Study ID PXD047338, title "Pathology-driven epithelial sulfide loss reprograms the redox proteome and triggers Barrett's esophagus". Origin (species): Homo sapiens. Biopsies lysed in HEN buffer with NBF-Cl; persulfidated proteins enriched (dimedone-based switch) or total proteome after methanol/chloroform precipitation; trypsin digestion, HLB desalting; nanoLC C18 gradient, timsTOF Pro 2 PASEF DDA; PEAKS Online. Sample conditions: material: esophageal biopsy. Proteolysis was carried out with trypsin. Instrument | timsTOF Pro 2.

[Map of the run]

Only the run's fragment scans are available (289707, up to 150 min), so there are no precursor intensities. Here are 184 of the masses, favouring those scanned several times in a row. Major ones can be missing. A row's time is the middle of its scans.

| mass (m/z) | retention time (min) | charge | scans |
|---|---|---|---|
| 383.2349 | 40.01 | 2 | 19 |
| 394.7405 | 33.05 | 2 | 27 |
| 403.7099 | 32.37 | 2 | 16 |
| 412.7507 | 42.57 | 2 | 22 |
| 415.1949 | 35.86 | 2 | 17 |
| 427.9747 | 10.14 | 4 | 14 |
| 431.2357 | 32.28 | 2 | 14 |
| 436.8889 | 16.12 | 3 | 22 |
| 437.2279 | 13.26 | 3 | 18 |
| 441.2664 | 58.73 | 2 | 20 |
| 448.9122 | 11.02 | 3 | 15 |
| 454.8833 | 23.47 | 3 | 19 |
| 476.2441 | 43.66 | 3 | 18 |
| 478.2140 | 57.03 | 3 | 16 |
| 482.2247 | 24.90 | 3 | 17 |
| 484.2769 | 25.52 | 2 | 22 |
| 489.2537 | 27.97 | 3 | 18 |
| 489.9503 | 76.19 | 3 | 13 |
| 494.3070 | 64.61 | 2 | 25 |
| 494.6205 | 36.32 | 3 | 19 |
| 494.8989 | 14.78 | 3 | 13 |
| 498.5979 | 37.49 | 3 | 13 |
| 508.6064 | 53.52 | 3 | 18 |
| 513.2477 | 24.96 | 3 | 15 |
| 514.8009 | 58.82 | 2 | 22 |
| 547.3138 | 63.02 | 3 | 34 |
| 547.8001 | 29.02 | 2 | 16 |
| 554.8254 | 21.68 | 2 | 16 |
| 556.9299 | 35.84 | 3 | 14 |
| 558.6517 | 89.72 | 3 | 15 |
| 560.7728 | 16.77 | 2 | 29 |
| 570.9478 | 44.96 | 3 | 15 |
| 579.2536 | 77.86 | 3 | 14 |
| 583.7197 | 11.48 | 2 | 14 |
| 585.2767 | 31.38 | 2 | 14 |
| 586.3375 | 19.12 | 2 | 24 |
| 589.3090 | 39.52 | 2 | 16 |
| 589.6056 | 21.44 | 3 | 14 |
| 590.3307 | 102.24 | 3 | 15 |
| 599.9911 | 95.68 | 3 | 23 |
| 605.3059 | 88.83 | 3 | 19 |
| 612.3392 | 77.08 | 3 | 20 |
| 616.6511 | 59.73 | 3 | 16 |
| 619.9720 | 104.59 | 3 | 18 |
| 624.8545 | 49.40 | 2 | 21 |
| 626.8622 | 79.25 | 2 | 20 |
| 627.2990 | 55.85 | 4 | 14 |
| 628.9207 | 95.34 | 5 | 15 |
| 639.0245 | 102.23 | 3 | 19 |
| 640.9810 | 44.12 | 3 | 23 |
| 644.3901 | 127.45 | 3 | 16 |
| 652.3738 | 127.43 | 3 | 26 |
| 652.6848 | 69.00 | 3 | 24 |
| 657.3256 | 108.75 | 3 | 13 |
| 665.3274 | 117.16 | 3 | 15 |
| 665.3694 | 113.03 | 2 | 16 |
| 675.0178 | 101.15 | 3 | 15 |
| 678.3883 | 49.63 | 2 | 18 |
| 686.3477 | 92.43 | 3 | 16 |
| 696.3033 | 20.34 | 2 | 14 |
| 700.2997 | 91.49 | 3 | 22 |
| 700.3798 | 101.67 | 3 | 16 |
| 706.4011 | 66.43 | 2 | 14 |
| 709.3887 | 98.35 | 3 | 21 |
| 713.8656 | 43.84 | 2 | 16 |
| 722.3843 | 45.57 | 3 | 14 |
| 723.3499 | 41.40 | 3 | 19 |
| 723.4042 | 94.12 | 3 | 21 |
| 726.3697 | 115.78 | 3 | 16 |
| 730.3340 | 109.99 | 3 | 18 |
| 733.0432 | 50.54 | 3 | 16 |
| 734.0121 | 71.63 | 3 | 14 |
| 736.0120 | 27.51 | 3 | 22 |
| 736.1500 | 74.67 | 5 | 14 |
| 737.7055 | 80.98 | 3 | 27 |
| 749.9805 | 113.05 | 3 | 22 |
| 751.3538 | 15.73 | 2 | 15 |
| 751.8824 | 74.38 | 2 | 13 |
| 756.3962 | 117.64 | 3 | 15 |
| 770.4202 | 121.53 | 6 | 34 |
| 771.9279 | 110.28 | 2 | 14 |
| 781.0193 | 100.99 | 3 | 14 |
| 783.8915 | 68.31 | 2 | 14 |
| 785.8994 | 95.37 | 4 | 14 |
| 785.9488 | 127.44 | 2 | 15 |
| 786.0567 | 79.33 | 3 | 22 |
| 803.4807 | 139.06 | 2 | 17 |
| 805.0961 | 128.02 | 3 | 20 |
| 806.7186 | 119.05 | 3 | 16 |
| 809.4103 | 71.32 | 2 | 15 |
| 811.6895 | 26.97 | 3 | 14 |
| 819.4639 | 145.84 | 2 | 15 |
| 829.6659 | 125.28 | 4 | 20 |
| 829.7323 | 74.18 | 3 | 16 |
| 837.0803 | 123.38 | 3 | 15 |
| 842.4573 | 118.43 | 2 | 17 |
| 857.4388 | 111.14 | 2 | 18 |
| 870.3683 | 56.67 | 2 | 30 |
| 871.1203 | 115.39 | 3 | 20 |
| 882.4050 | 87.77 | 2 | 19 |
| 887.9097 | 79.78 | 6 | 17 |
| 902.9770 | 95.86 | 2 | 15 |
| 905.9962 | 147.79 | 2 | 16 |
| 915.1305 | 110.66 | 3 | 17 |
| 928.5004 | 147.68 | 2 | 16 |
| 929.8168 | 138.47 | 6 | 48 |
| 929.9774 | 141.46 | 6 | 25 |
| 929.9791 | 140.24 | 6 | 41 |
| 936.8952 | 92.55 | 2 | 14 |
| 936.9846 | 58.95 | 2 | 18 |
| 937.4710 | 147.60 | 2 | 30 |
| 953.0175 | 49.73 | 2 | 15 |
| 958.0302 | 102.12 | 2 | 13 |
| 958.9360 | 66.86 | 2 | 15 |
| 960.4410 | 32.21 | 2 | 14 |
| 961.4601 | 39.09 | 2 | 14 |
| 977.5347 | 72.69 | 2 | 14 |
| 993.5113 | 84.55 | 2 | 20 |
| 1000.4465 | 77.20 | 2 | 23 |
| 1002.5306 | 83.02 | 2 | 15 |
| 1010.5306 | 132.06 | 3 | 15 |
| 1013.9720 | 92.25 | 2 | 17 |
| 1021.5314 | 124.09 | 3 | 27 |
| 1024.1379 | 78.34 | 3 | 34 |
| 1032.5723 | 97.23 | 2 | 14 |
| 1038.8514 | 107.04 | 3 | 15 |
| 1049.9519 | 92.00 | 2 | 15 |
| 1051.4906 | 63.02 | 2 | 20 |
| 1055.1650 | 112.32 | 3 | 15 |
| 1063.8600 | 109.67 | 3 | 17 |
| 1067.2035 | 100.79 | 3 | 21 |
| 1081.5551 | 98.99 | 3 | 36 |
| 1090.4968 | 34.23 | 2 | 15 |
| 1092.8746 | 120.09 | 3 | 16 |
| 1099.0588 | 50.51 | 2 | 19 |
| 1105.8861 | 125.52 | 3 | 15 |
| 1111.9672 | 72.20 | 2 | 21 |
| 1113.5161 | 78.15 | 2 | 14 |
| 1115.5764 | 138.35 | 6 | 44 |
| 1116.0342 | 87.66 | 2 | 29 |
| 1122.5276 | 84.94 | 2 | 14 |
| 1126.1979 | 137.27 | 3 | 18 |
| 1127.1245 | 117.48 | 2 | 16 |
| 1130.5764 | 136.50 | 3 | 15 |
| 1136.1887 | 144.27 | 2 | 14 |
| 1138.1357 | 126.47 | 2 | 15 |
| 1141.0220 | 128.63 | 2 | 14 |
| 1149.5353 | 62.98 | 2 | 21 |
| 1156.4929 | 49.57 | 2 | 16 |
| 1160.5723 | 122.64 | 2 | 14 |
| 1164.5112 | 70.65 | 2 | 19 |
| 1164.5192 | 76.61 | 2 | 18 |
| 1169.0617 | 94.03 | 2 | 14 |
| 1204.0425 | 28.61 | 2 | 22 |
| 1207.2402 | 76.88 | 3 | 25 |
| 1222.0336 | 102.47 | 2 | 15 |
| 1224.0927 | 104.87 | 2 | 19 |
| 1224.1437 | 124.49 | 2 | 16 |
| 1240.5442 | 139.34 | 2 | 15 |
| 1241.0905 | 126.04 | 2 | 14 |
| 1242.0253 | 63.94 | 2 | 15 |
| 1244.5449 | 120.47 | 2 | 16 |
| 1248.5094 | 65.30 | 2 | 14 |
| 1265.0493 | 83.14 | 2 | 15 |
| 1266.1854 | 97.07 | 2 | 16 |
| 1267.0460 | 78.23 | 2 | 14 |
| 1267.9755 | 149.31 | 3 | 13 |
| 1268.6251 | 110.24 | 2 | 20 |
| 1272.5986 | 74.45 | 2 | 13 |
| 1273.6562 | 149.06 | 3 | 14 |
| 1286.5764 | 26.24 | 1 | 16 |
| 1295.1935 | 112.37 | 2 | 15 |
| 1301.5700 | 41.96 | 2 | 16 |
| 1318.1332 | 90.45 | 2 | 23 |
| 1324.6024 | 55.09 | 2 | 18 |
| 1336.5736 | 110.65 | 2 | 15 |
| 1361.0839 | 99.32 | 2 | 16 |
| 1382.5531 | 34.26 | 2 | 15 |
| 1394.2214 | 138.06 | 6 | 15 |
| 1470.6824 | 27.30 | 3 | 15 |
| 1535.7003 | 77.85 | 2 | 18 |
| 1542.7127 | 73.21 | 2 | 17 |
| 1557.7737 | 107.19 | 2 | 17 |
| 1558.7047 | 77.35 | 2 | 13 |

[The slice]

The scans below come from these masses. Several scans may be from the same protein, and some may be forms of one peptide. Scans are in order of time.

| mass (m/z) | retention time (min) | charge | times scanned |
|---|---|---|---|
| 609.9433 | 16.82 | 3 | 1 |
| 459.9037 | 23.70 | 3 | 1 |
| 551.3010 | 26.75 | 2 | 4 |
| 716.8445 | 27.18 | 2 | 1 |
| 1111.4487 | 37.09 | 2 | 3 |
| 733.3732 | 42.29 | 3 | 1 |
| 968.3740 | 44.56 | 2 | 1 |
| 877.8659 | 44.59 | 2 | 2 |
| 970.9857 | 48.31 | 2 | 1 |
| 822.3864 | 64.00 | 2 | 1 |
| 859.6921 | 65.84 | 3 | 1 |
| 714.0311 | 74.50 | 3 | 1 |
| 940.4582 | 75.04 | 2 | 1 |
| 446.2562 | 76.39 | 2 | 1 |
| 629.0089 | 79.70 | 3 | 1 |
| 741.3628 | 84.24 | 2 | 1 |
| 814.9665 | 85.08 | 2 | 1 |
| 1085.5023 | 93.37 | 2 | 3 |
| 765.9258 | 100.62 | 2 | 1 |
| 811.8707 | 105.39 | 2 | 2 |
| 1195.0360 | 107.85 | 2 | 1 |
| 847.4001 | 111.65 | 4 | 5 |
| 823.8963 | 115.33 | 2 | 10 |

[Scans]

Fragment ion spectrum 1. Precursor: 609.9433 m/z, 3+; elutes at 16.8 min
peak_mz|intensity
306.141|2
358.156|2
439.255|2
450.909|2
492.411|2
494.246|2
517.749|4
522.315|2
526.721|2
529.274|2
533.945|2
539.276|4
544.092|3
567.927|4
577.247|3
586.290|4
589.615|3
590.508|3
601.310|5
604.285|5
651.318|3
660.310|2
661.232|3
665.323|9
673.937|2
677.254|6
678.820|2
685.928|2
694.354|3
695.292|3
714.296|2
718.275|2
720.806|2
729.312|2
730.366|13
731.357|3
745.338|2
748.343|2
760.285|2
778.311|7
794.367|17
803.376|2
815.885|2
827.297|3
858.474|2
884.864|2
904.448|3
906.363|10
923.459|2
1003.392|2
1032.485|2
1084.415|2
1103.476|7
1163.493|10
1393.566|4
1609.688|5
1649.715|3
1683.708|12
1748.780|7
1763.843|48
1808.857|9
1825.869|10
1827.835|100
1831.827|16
Interpreted peaks: 665.323 (y5), 794.367 (y6 +E), 677.254 (b5), 778.311 (b6 +T), 906.363 (b7 +Q), 1163.493 (b9 +KE), 730.366 (y6-CH4SO), 904.448 (y7-H2O), 760.285 (b6-H2O), 745.338 (b12-NH3++)
Putative peptide: RM[Oxidation]EDETQKELETM[Oxidation]R - probable
Source protein: Phosphatidylinositol transfer protein beta isoform (PITPNB, P48739)

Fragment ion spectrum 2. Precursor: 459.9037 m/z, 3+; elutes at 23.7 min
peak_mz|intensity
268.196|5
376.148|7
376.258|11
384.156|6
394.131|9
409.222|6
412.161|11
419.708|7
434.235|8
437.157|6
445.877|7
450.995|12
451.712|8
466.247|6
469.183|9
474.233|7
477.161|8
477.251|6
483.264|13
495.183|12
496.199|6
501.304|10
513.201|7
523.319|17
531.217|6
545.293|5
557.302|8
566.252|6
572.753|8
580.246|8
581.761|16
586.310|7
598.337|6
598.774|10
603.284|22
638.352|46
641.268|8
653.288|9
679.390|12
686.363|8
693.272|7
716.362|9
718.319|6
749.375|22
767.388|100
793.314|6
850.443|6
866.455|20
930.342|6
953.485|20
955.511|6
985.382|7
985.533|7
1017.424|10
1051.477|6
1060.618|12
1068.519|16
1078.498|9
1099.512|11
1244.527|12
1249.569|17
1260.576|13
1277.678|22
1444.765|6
Interpreted peaks: no ion series assigned
Putative peptide: no peptide assigned

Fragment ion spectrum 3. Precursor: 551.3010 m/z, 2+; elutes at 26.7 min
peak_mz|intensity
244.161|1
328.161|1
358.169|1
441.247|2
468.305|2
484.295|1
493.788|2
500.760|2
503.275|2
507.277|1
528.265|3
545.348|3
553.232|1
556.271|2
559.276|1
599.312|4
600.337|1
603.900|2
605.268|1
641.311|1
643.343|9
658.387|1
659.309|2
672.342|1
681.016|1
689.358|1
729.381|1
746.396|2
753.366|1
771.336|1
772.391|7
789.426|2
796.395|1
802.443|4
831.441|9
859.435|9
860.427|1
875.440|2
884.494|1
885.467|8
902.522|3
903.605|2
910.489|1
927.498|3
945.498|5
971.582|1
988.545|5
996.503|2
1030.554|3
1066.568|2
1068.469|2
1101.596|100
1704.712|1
Interpreted peaks: 545.348 (y4), 789.426 (y6 +ED), 902.522 (y7 +I), 1030.554 (y8 +Q), 927.498 (b8), 643.343 (y5-NH3), 772.391 (y6-NH3), 884.494 (y7-H2O), 885.467 (y7-NH3), 507.277 (y8-NH3++), 753.366 (b7-H2O)
Putative peptide: AQIEDTLRR - secure
Source protein: Coiled-coil domain-containing protein 124 (CCDC124, Q96CT7)

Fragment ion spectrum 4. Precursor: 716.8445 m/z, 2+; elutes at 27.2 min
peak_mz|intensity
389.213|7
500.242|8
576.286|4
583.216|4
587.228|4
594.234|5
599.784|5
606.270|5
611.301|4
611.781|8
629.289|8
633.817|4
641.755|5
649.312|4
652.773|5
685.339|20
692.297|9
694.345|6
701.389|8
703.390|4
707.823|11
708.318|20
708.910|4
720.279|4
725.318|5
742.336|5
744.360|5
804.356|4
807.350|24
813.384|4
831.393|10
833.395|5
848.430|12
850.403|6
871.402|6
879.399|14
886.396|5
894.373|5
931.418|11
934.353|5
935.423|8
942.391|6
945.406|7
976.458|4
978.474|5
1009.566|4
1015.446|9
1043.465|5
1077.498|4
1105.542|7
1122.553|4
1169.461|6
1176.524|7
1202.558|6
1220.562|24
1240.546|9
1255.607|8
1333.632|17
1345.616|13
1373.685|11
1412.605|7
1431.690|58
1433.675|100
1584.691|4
Interpreted peaks: 389.213 (y4), 701.389 (y7 +QAI), 848.430 (y8 +M[Oxidation]), 1105.542 (y10 +QE), 1220.562 (y11 +D), 1333.632 (y12 +I), 931.418 (b8), 831.393 (y8-NH3), 1202.558 (y11-H2O)
Putative peptide: VIDQEM[Oxidation]QAIGGQK - probable
Source protein: Probable proline--tRNA ligase, mitochondrial (PARS2, Q7L3T8)

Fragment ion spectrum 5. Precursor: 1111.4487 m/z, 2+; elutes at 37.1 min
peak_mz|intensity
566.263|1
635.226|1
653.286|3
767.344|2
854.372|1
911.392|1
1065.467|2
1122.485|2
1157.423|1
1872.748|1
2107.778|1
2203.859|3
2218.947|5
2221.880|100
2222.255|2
Interpreted peaks: 566.263 (y6), 767.344 (y9 +GGS), 854.372 (y10 +S), 911.392 (y11 +G), 1065.467 (y13 +PG), 1122.485 (y14 +G), 1157.423 (b12), 2221.880 (precursor)
Putative peptide: NM[Oxidation]GGP[Oxidation]YGGGNYGPGGSGGSGGYGGR - outside chance
Source protein: Heterogeneous nuclear ribonucleoproteins A2/B1 (HNRNPA2B1, P22626), if the peptide is right

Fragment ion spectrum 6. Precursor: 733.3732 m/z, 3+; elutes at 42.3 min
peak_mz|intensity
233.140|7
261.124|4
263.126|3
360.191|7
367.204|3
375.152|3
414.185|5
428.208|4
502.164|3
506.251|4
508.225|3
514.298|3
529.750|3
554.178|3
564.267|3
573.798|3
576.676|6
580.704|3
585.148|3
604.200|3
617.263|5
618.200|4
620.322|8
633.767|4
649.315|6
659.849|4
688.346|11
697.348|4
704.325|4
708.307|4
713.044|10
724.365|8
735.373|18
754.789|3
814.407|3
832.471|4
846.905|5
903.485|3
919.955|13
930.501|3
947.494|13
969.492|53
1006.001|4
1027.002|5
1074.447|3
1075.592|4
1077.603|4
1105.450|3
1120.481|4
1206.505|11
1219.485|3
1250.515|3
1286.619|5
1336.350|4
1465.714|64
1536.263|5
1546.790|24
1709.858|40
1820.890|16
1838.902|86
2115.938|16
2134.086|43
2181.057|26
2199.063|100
Interpreted peaks: 620.322 (y5), 367.204 (y6++ +L), 832.471 (y7 +V), 947.494 (y8 +D), 1075.592 (y9 +K), 1546.790 (y13), 1709.858 (y14 +Y), 1838.902 (y15 +E), 919.955 (y15++), 969.492 (y16++ +V), 261.124 (b2 +M[Oxidation]L), 360.191 (b3 +V), 1465.714 (b12), 846.905 (y14-NH3++), 1820.890 (y15-H2O)
Putative peptide: M[Oxidation]LVEYTQNQKDVLSEKEK - secure
Source protein: Regulation of nuclear pre-mRNA domain-containing protein 1B (RPRD1B, Q9NQG5)

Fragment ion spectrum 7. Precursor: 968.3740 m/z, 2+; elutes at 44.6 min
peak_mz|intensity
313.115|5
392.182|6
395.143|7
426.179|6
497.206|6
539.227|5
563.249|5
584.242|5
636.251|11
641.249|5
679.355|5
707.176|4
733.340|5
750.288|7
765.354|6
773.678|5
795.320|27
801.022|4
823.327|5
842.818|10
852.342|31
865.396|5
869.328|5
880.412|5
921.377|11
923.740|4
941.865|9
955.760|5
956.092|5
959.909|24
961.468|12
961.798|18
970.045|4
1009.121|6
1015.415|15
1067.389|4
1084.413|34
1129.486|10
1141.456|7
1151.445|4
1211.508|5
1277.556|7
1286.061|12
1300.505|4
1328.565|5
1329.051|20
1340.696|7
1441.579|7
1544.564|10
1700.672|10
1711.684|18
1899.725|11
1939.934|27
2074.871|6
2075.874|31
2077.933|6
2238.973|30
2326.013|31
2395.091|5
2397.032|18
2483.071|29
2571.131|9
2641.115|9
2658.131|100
Interpreted peaks: 497.206 (y6), 584.242 (y7 +S), 641.249 (y8 +G), 795.320 (y10 +PG), 852.342 (y11 +G), 1015.415 (y12 +Y), 1300.505 (y16), 636.251 (b6), 750.288 (b8 +GG), 1084.413 (b11 +GNY), 1141.456 (b12 +G), 1067.389 (b11-NH3)
Putative peptide: NM[Oxidation]GGPYGGGNYGPGGSGGSGGY - favoured; or NMGGP[Oxidation]YGGGNYGPGGSGGSGGY - outside chance
These differ only in where the modification sits.
Source protein: Heterogeneous nuclear ribonucleoproteins A2/B1 (HNRNPA2B1, P22626)

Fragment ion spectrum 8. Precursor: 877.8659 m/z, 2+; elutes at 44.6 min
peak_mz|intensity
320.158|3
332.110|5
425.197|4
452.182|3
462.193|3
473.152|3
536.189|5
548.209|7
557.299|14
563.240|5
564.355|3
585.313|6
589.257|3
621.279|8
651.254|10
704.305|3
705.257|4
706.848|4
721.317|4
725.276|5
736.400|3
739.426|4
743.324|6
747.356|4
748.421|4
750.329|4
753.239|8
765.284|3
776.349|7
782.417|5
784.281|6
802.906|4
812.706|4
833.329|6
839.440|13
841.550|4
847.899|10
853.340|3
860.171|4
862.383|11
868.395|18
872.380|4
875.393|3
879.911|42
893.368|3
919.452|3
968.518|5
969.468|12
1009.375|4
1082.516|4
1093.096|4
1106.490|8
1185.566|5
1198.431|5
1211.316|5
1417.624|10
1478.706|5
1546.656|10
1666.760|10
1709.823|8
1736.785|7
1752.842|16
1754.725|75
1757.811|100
Interpreted peaks: 557.299 (y5), 782.417 (y7 +PQ), 839.440 (y8 +G), 1198.431 (b10), 1185.566 (y11-NH3), 1754.725 (precursor)
Putative peptide: EM[Oxidation]M[Oxidation]ESFEGPQPADVR - uncertain
Source protein: RNA-binding protein 5 (RBM5, P52756), if the peptide is right

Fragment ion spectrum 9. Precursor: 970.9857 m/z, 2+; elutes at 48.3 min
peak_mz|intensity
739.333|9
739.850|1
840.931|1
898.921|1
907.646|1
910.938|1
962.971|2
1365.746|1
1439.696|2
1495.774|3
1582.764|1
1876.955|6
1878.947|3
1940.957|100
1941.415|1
Interpreted peaks: 840.931 (y14++), 1940.957 (precursor)
Putative peptide: M[Oxidation]LVEYTQNQKDVLSEK - uncertain
Source protein: Regulation of nuclear pre-mRNA domain-containing protein 1B (RPRD1B, Q9NQG5), if the peptide is right

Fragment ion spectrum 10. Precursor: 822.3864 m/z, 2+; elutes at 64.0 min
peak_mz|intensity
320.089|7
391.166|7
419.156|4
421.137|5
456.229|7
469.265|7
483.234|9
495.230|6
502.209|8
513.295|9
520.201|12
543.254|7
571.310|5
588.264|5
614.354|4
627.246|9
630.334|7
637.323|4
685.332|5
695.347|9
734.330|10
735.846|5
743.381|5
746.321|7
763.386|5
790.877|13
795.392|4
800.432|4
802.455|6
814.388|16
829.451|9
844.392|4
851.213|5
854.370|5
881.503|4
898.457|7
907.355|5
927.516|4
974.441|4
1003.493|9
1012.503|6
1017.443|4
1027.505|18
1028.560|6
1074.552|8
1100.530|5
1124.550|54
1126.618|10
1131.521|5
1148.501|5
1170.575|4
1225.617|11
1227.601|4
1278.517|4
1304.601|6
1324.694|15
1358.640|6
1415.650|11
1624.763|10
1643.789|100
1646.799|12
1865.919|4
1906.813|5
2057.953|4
Interpreted peaks: 898.457 (y8), 1027.505 (y9 +E), 1124.550 (y10 +P), 1225.617 (y11 +T), 1324.694 (y12 +V), 320.089 (b3 +M[Oxidation]GD), 419.156 (b4 +V), 520.201 (b5 +T), 1148.501 (b11-H2O)
Putative peptide: M[Oxidation]GDVTPEGTYVSPFK - probable
Source protein: Peroxisomal acyl-coenzyme A oxidase 3 (ACOX3, O15254)

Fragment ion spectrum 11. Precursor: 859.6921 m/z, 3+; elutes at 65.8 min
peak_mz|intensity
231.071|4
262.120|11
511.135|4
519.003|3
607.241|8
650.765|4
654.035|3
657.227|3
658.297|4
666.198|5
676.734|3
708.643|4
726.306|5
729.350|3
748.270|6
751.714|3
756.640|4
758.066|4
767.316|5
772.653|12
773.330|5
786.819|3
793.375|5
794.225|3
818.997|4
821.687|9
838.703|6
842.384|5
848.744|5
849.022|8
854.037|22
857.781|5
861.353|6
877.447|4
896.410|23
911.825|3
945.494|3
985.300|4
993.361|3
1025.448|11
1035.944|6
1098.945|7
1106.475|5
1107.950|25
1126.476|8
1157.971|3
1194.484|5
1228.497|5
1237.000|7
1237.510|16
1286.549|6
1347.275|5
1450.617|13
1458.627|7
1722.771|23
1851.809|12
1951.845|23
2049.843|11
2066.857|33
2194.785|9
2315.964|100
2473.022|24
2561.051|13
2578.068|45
Interpreted peaks: 896.410 (y7), 1025.448 (y8 +E), 1286.549 (y10 +NF), 1722.771 (y14), 1851.809 (y15 +E), 1107.950 (y18++ +M[Oxidation]DT), 2315.964 (y19 +T), 772.653 (y19+++), 821.687 (y20+++ +F), 262.120 (b2 +NF), 2049.843 (y17-H2O), 1098.945 (y18-H2O++), 854.037 (precursor-NH3+++)
Putative peptide: NFTM[Oxidation]DTESSVYNFEGEDYREK - probable
Source protein: SWI/SNF-related matrix-associated actin-dependent regulator of chromatin subfamily A member 5 (SMARCA5, O60264)

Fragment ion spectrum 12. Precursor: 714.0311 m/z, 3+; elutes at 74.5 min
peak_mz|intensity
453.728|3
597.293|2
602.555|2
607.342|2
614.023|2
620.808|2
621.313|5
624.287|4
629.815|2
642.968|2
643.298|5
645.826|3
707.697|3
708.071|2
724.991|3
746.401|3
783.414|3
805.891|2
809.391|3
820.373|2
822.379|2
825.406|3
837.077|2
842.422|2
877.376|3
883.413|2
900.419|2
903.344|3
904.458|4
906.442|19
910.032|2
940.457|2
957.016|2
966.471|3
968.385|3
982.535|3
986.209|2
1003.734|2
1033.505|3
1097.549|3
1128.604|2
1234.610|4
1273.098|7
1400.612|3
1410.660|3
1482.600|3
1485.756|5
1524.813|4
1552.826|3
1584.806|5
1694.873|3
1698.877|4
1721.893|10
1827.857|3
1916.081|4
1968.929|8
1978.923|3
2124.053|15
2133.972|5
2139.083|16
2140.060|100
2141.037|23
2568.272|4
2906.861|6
Interpreted peaks: 809.391 (y8), 906.442 (y9 +P), 453.728 (y9++), 1584.806 (y15), 1721.893 (y16 +H), 883.413 (b8), 1097.549 (b10 +TL), 1234.610 (b11 +H), 1485.756 (b14 +PGP), 620.808 (y12-NH3++), 1033.505 (y19-NH3++), 966.471 (b9-H2O)
Putative peptide: GDVFHVLDTLHPGPGQSHAR - probable
Source protein: Tight junction protein ZO-3 (TJP3, O95049)

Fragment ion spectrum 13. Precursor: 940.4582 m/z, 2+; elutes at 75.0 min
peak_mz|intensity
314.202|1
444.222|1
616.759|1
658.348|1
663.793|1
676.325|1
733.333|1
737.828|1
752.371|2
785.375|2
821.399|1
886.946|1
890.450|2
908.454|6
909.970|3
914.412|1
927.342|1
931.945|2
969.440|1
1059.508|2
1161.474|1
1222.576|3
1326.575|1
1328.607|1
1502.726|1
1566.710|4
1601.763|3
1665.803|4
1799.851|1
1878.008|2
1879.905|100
Interpreted peaks: 1059.508 (y8), 1222.576 (y9 +Y), 676.325 (y10++ +E), 733.333 (y11++ +N), 1566.710 (y12 +T), 1665.803 (y13 +V), 314.202 (b3 +TIV), 658.348 (b6 +TNE), 821.399 (b7 +Y), 1326.575 (b11), 663.793 (b11++), 908.454 (precursor-CH4SO++), 931.945 (precursor-NH3++), 1879.905 (precursor)
Putative peptide: TIVTNEYM[Oxidation]KDDFFIK - secure
Source protein: Phosphatidylinositol transfer protein beta isoform (PITPNB, P48739)

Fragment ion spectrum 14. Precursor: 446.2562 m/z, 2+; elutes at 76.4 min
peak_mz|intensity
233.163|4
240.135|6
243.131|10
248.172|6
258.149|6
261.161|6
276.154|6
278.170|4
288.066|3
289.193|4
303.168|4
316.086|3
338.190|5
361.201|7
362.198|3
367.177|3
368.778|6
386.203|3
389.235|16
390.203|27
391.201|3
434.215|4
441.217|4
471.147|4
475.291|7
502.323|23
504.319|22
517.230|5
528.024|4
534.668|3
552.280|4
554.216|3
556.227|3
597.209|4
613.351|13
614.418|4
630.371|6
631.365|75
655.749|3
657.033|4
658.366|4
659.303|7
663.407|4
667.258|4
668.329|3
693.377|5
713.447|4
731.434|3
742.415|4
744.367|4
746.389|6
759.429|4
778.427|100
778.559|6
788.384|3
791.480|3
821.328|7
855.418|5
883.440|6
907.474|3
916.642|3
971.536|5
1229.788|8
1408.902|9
Interpreted peaks: 276.154 (y2 +EK), 389.235 (y3 +L), 502.323 (y4 +L), 631.365 (y5 +E), 778.427 (y6 +F), 261.161 (b2 +LF), 390.203 (b3 +E), 258.149 (y2-H2O), 613.351 (y5-H2O), 233.163 (a2)
Putative peptide: LFELLEK - uncertain; or IFEILEK - uncertain
I/L variants: identical fragment masses.
Source protein: SWI/SNF-related matrix-associated actin-dependent regulator of chromatin subfamily A member 5 (SMARCA5, O60264) (or a close relative)

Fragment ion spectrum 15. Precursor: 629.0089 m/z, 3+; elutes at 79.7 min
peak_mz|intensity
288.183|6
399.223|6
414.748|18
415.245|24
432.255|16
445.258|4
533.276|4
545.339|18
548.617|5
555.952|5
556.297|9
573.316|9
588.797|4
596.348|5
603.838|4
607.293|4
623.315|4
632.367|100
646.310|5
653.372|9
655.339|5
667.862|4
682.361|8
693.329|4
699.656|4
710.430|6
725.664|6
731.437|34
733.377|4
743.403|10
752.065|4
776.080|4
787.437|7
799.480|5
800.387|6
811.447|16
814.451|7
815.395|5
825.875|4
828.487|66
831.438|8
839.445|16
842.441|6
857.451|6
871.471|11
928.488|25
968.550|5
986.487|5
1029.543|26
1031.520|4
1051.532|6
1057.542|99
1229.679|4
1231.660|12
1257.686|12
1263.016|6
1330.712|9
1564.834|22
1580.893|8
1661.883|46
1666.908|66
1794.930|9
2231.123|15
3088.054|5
Interpreted peaks: 432.255 (y4), 545.339 (y5 +L), 632.367 (y6 +S), 731.437 (y7 +V), 828.487 (y8 +P), 414.748 (y8++), 1666.908 (y17), 533.276 (b5), 814.451 (b8 +PLA), 871.471 (b9 +G), 928.488 (b10 +G), 1057.542 (b11 +E), 667.862 (y14-H2O++), 1029.543 (a11)
Putative peptide: AFSARPLAGGEPVSLGSLR - secure
Source protein: Glutathione peroxidase 1 (GPX1, P07203)

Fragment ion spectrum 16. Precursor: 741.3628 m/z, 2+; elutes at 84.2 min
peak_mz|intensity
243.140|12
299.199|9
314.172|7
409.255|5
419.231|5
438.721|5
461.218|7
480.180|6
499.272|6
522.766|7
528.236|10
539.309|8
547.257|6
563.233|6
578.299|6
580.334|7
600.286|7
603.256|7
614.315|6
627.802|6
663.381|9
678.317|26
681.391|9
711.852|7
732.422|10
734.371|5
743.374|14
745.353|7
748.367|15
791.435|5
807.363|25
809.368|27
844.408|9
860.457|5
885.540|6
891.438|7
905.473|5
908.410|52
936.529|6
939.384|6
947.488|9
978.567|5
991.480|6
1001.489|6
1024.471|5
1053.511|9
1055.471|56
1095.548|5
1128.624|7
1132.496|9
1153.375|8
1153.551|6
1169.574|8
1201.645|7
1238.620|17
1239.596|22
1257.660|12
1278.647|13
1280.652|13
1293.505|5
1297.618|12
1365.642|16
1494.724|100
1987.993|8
Interpreted peaks: 678.317 (y6), 807.363 (y7 +E), 908.410 (y8 +T), 1055.471 (y9 +F), 528.236 (y9++), 1239.596 (y11 +AL), 314.172 (b3 +ELA), 844.408 (y8-CH4SO), 991.480 (y9-CH4SO)
Putative peptide: ELALFTEGEGM[Oxidation]LR - secure
Source protein: Peroxisomal acyl-coenzyme A oxidase 3 (ACOX3, O15254)

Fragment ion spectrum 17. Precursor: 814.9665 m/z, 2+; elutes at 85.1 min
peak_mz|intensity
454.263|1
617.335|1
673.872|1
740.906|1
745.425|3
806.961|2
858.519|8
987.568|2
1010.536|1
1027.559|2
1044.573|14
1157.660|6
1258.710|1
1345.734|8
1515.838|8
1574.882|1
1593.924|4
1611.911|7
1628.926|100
Interpreted peaks: 617.335 (y5), 745.425 (y6 +K), 858.519 (y7 +L), 987.568 (y8 +E), 1044.573 (y9 +G), 1157.660 (y10 +L), 1258.710 (y11 +T), 1345.734 (y12 +S), 1515.838 (y14 +GL), 1027.559 (y9-NH3), 454.263 (b5-H2O), 1628.926 (precursor)
Putative peptide: LGLSTLGELKQNLSR - secure
Source protein: Tumor protein D54 (TPD52L2, O43399)

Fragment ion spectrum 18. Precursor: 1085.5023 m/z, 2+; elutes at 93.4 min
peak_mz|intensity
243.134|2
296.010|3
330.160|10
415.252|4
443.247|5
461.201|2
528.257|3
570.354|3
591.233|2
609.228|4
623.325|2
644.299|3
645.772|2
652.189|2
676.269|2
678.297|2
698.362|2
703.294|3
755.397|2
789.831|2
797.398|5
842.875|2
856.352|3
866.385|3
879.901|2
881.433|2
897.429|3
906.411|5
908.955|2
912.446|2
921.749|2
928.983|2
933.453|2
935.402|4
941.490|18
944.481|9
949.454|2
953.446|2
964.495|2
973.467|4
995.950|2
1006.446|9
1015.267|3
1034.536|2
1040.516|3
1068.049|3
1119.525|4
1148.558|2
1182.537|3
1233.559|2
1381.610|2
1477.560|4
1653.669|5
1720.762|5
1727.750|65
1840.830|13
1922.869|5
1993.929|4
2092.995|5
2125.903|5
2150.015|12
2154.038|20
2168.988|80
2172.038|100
Interpreted peaks: 935.402 (y8), 1006.446 (y9 +A), 1119.525 (y10 +L), 1233.559 (y11 +N), 1727.750 (y15), 1840.830 (y16 +I), 330.160 (b3 +SEI), 443.247 (b4 +I), 415.252 (a4), 609.228 (int(P[Oxidation]M[Oxidation]FSN))
Putative peptide: SEIIP[Oxidation]M[Oxidation]FSNLASDEQDSVR - uncertain
Source protein: Serine/threonine-protein phosphatase 2A 65 kDa regulatory subunit A alpha isoform (PPP2R1A, P30153), if the peptide is right

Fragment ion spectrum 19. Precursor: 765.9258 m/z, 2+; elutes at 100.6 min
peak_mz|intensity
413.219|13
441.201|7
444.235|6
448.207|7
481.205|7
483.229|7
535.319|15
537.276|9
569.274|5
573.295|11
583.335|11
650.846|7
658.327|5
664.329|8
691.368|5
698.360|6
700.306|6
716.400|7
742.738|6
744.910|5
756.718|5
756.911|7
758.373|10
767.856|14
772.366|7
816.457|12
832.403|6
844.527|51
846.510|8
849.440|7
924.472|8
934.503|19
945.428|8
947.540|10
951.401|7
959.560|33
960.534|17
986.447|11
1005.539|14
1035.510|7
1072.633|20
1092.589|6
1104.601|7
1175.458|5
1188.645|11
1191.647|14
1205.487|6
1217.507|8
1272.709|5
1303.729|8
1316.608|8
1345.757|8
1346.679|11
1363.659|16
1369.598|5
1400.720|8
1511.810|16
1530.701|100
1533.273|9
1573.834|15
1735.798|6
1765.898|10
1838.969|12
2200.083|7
Interpreted peaks: 535.319 (y4), 844.527 (y7 +PVI), 959.560 (y8 +D), 1072.633 (y9 +I), 441.201 (b5-H2O), 1092.589 (b11-NH3), 756.911 (precursor-H2O++)
Putative peptide: SVGNTIDPVILFQK - probable
Source protein: Microtubule-associated protein 1B (MAP1B, P46821)

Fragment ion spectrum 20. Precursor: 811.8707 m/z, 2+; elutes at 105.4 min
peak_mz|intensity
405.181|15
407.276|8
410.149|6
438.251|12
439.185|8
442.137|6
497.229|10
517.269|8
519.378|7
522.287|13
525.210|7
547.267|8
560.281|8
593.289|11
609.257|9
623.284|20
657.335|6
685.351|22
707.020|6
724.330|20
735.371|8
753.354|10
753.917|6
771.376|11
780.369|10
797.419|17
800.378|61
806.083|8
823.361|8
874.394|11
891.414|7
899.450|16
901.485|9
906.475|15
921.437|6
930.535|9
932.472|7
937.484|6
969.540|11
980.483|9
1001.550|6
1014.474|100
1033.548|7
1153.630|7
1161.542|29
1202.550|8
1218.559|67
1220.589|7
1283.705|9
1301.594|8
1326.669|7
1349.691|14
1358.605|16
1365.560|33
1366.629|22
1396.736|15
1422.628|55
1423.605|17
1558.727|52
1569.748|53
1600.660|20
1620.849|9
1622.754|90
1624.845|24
Interpreted peaks: 522.287 (y4), 685.351 (y5 +Y), 800.378 (y6 +D), 899.450 (y7 +V), 1014.474 (y8 +D), 1161.542 (y9 +F), 1218.559 (y10 +G), 1422.628 (y12 +GM[Oxidation]), 405.181 (b4), 823.361 (b8), 1301.594 (y11-CH4SO), 874.394 (b9-CH4SO)
Putative peptide: SLGM[Oxidation]GFDVDYDFLK - secure
Source protein: Inter-alpha-trypsin inhibitor heavy chain H2 (ITIH2, P19823)

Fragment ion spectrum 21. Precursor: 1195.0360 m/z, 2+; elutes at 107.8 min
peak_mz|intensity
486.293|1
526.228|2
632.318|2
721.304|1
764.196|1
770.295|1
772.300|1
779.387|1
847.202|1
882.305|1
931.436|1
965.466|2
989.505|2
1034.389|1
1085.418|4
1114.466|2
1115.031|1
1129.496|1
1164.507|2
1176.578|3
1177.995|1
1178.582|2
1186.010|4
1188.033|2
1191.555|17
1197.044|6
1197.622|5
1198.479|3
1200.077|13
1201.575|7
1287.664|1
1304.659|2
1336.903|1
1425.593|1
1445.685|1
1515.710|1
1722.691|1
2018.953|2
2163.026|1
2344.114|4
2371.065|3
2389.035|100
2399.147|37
Interpreted peaks: 632.318 (y5), 779.387 (y6 +F), 965.466 (y7 +W), 1191.555 (y9 +PE), 1304.659 (y10 +L), 526.228 (b4), 770.295 (b6 +ED), 1085.418 (b9 +EGE), 1198.479 (b10 +L), 882.305 (b7-NH3), 1186.010 (precursor-H2O++), 2389.035 (precursor)
Putative peptide: YTFNEDEGELPEWFVQEEK - probable
Source protein: pre-rRNA 2'-O-ribose RNA methyltransferase FTSJ3 (FTSJ3, Q8IY81)

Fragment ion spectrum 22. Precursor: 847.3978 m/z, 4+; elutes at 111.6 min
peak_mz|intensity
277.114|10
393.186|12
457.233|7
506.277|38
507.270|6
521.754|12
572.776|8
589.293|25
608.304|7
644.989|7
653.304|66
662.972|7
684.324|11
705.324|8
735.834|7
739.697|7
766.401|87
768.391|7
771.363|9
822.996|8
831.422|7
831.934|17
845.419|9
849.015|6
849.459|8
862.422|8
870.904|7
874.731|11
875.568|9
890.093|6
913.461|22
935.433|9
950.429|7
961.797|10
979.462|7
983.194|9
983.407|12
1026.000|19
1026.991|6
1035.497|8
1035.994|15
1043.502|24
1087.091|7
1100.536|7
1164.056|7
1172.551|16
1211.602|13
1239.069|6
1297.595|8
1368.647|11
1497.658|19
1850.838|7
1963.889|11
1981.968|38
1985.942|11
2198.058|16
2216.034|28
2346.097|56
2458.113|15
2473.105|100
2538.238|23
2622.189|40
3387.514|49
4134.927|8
Interpreted peaks: 653.304 (y5), 766.401 (y6 +I), 913.461 (y7 +F), 457.233 (y7++), 521.754 (y8++ +E), 1497.658 (b13), 870.904 (b15++ +DK), 1981.968 (b17 +QL), 2216.034 (b19 +SF), 705.324 (b12-NH3++), 1850.838 (b16-H2O), 1026.000 (b18-H2O++), 2198.058 (b19-H2O), 1164.056 (b20-H2O++)
Putative peptide: VIEHIM[Oxidation]EDLDTNADKQLSFEEFIMLM[Dioxidation]AR - outside chance; or VIEHIM[Oxidation]EDLDTNADKQLSFEEFIM[Dioxidation]LMAR - outside chance
These differ only in where the modification sits.
Source protein: Protein S100-A9 (S100A9, P06702), if the peptide is right

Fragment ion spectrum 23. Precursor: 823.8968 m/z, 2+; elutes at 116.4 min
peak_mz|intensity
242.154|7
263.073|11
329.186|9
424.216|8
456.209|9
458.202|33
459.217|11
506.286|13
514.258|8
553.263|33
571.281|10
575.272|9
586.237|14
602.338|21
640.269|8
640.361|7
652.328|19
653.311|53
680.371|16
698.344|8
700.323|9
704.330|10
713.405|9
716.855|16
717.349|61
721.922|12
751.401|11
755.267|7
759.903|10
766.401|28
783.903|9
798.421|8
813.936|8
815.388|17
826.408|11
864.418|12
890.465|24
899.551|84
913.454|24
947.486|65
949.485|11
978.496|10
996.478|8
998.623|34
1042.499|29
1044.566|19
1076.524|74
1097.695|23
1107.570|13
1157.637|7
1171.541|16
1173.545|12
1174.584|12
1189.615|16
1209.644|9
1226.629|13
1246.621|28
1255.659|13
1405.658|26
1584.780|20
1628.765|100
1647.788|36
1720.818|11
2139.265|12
Interpreted peaks: 653.311 (y5), 766.401 (y6 +I), 913.454 (y7 +F), 1042.499 (y8 +E), 1171.541 (y9 +E), 1405.658 (y11 +SF), 242.154 (b2 +QL), 329.186 (b3 +S), 459.217 (b4-NH3), 815.388 (precursor-NH3++)
Putative peptide: QLSFEEFIMLM[Dioxidation]AR - uncertain; or QLSFEEFIM[Dioxidation]LMAR - uncertain
These differ only in where the modification sits.
Source protein: Protein S100-A9 (S100A9, P06702)

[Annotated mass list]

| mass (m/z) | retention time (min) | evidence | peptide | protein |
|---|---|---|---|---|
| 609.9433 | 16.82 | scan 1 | RM[Oxidation]EDETQKELETM[Oxidation]R | PITPNB |
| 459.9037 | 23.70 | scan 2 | no label | - |
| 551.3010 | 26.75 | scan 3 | AQIEDTLRR | CCDC124 |
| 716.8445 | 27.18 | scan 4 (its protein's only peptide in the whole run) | VIDQEM[Oxidation]QAIGGQK | PARS2 (rests on one peptide) |
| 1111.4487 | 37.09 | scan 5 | NM[Oxidation]GGP[Oxidation]YGGGNYGPGGSGGSGGYGGR (only a guess) | HNRNPA2B1, if the peptide is right |
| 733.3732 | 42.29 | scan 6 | M[Oxidation]LVEYTQNQKDVLSEKEK | RPRD1B |
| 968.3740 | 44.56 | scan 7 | NM[Oxidation]GGPYGGGNYGPGGSGGSGGY (site uncertain) | HNRNPA2B1 |
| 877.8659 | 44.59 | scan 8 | EM[Oxidation]M[Oxidation]ESFEGPQPADVR (uncertain) | RBM5, if the peptide is right |
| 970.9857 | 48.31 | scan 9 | M[Oxidation]LVEYTQNQKDVLSEK (uncertain) | RPRD1B, if the peptide is right |
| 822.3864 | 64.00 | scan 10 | M[Oxidation]GDVTPEGTYVSPFK | ACOX3 |
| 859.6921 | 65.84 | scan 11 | NFTM[Oxidation]DTESSVYNFEGEDYREK | SMARCA5 |
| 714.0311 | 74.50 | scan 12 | GDVFHVLDTLHPGPGQSHAR | TJP3 |
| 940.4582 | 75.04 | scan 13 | TIVTNEYM[Oxidation]KDDFFIK | PITPNB |
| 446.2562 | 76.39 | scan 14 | LFELLEK (I or L uncertain) | SMARCA5 (or a close relative) |
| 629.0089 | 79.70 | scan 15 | AFSARPLAGGEPVSLGSLR | GPX1 |
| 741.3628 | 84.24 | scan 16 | ELALFTEGEGM[Oxidation]LR | ACOX3 |
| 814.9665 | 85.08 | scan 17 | LGLSTLGELKQNLSR | TPD52L2 |
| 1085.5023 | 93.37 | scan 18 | SEIIP[Oxidation]M[Oxidation]FSNLASDEQDSVR (only a guess) | PPP2R1A, if the peptide is right |
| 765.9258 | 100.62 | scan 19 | SVGNTIDPVILFQK | MAP1B |
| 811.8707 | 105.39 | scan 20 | SLGM[Oxidation]GFDVDYDFLK | ITIH2 |
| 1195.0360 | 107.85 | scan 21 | YTFNEDEGELPEWFVQEEK | FTSJ3 |
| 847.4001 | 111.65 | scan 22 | VIEHIM[Oxidation]EDLDTNADKQLSFEEFIMLM[Dioxidation]AR (only a guess) | S100A9, if the peptide is right |
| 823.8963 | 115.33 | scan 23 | QLSFEEFIMLM[Dioxidation]AR (site uncertain) | S100A9 |

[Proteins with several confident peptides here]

- Scans 1 and 13: 2 peptides of Phosphatidylinositol transfer protein beta isoform (PITPNB, P48739). These scans cover residues 96-110 and 245-258 of its 271 residues.
- Scans 10 and 16: 2 peptides of Peroxisomal acyl-coenzyme A oxidase 3 (ACOX3, O15254). These scans cover residues 34-46 and 277-291 of its 700 residues.
- Scans 11 and 14: 2 peptides of SWI/SNF-related matrix-associated actin-dependent regulator of chromatin subfamily A member 5 (SMARCA5, O60264). These scans cover residues 702-722 and 781-787 of its 1052 residues. 1 of the peptides could also come from a close relative.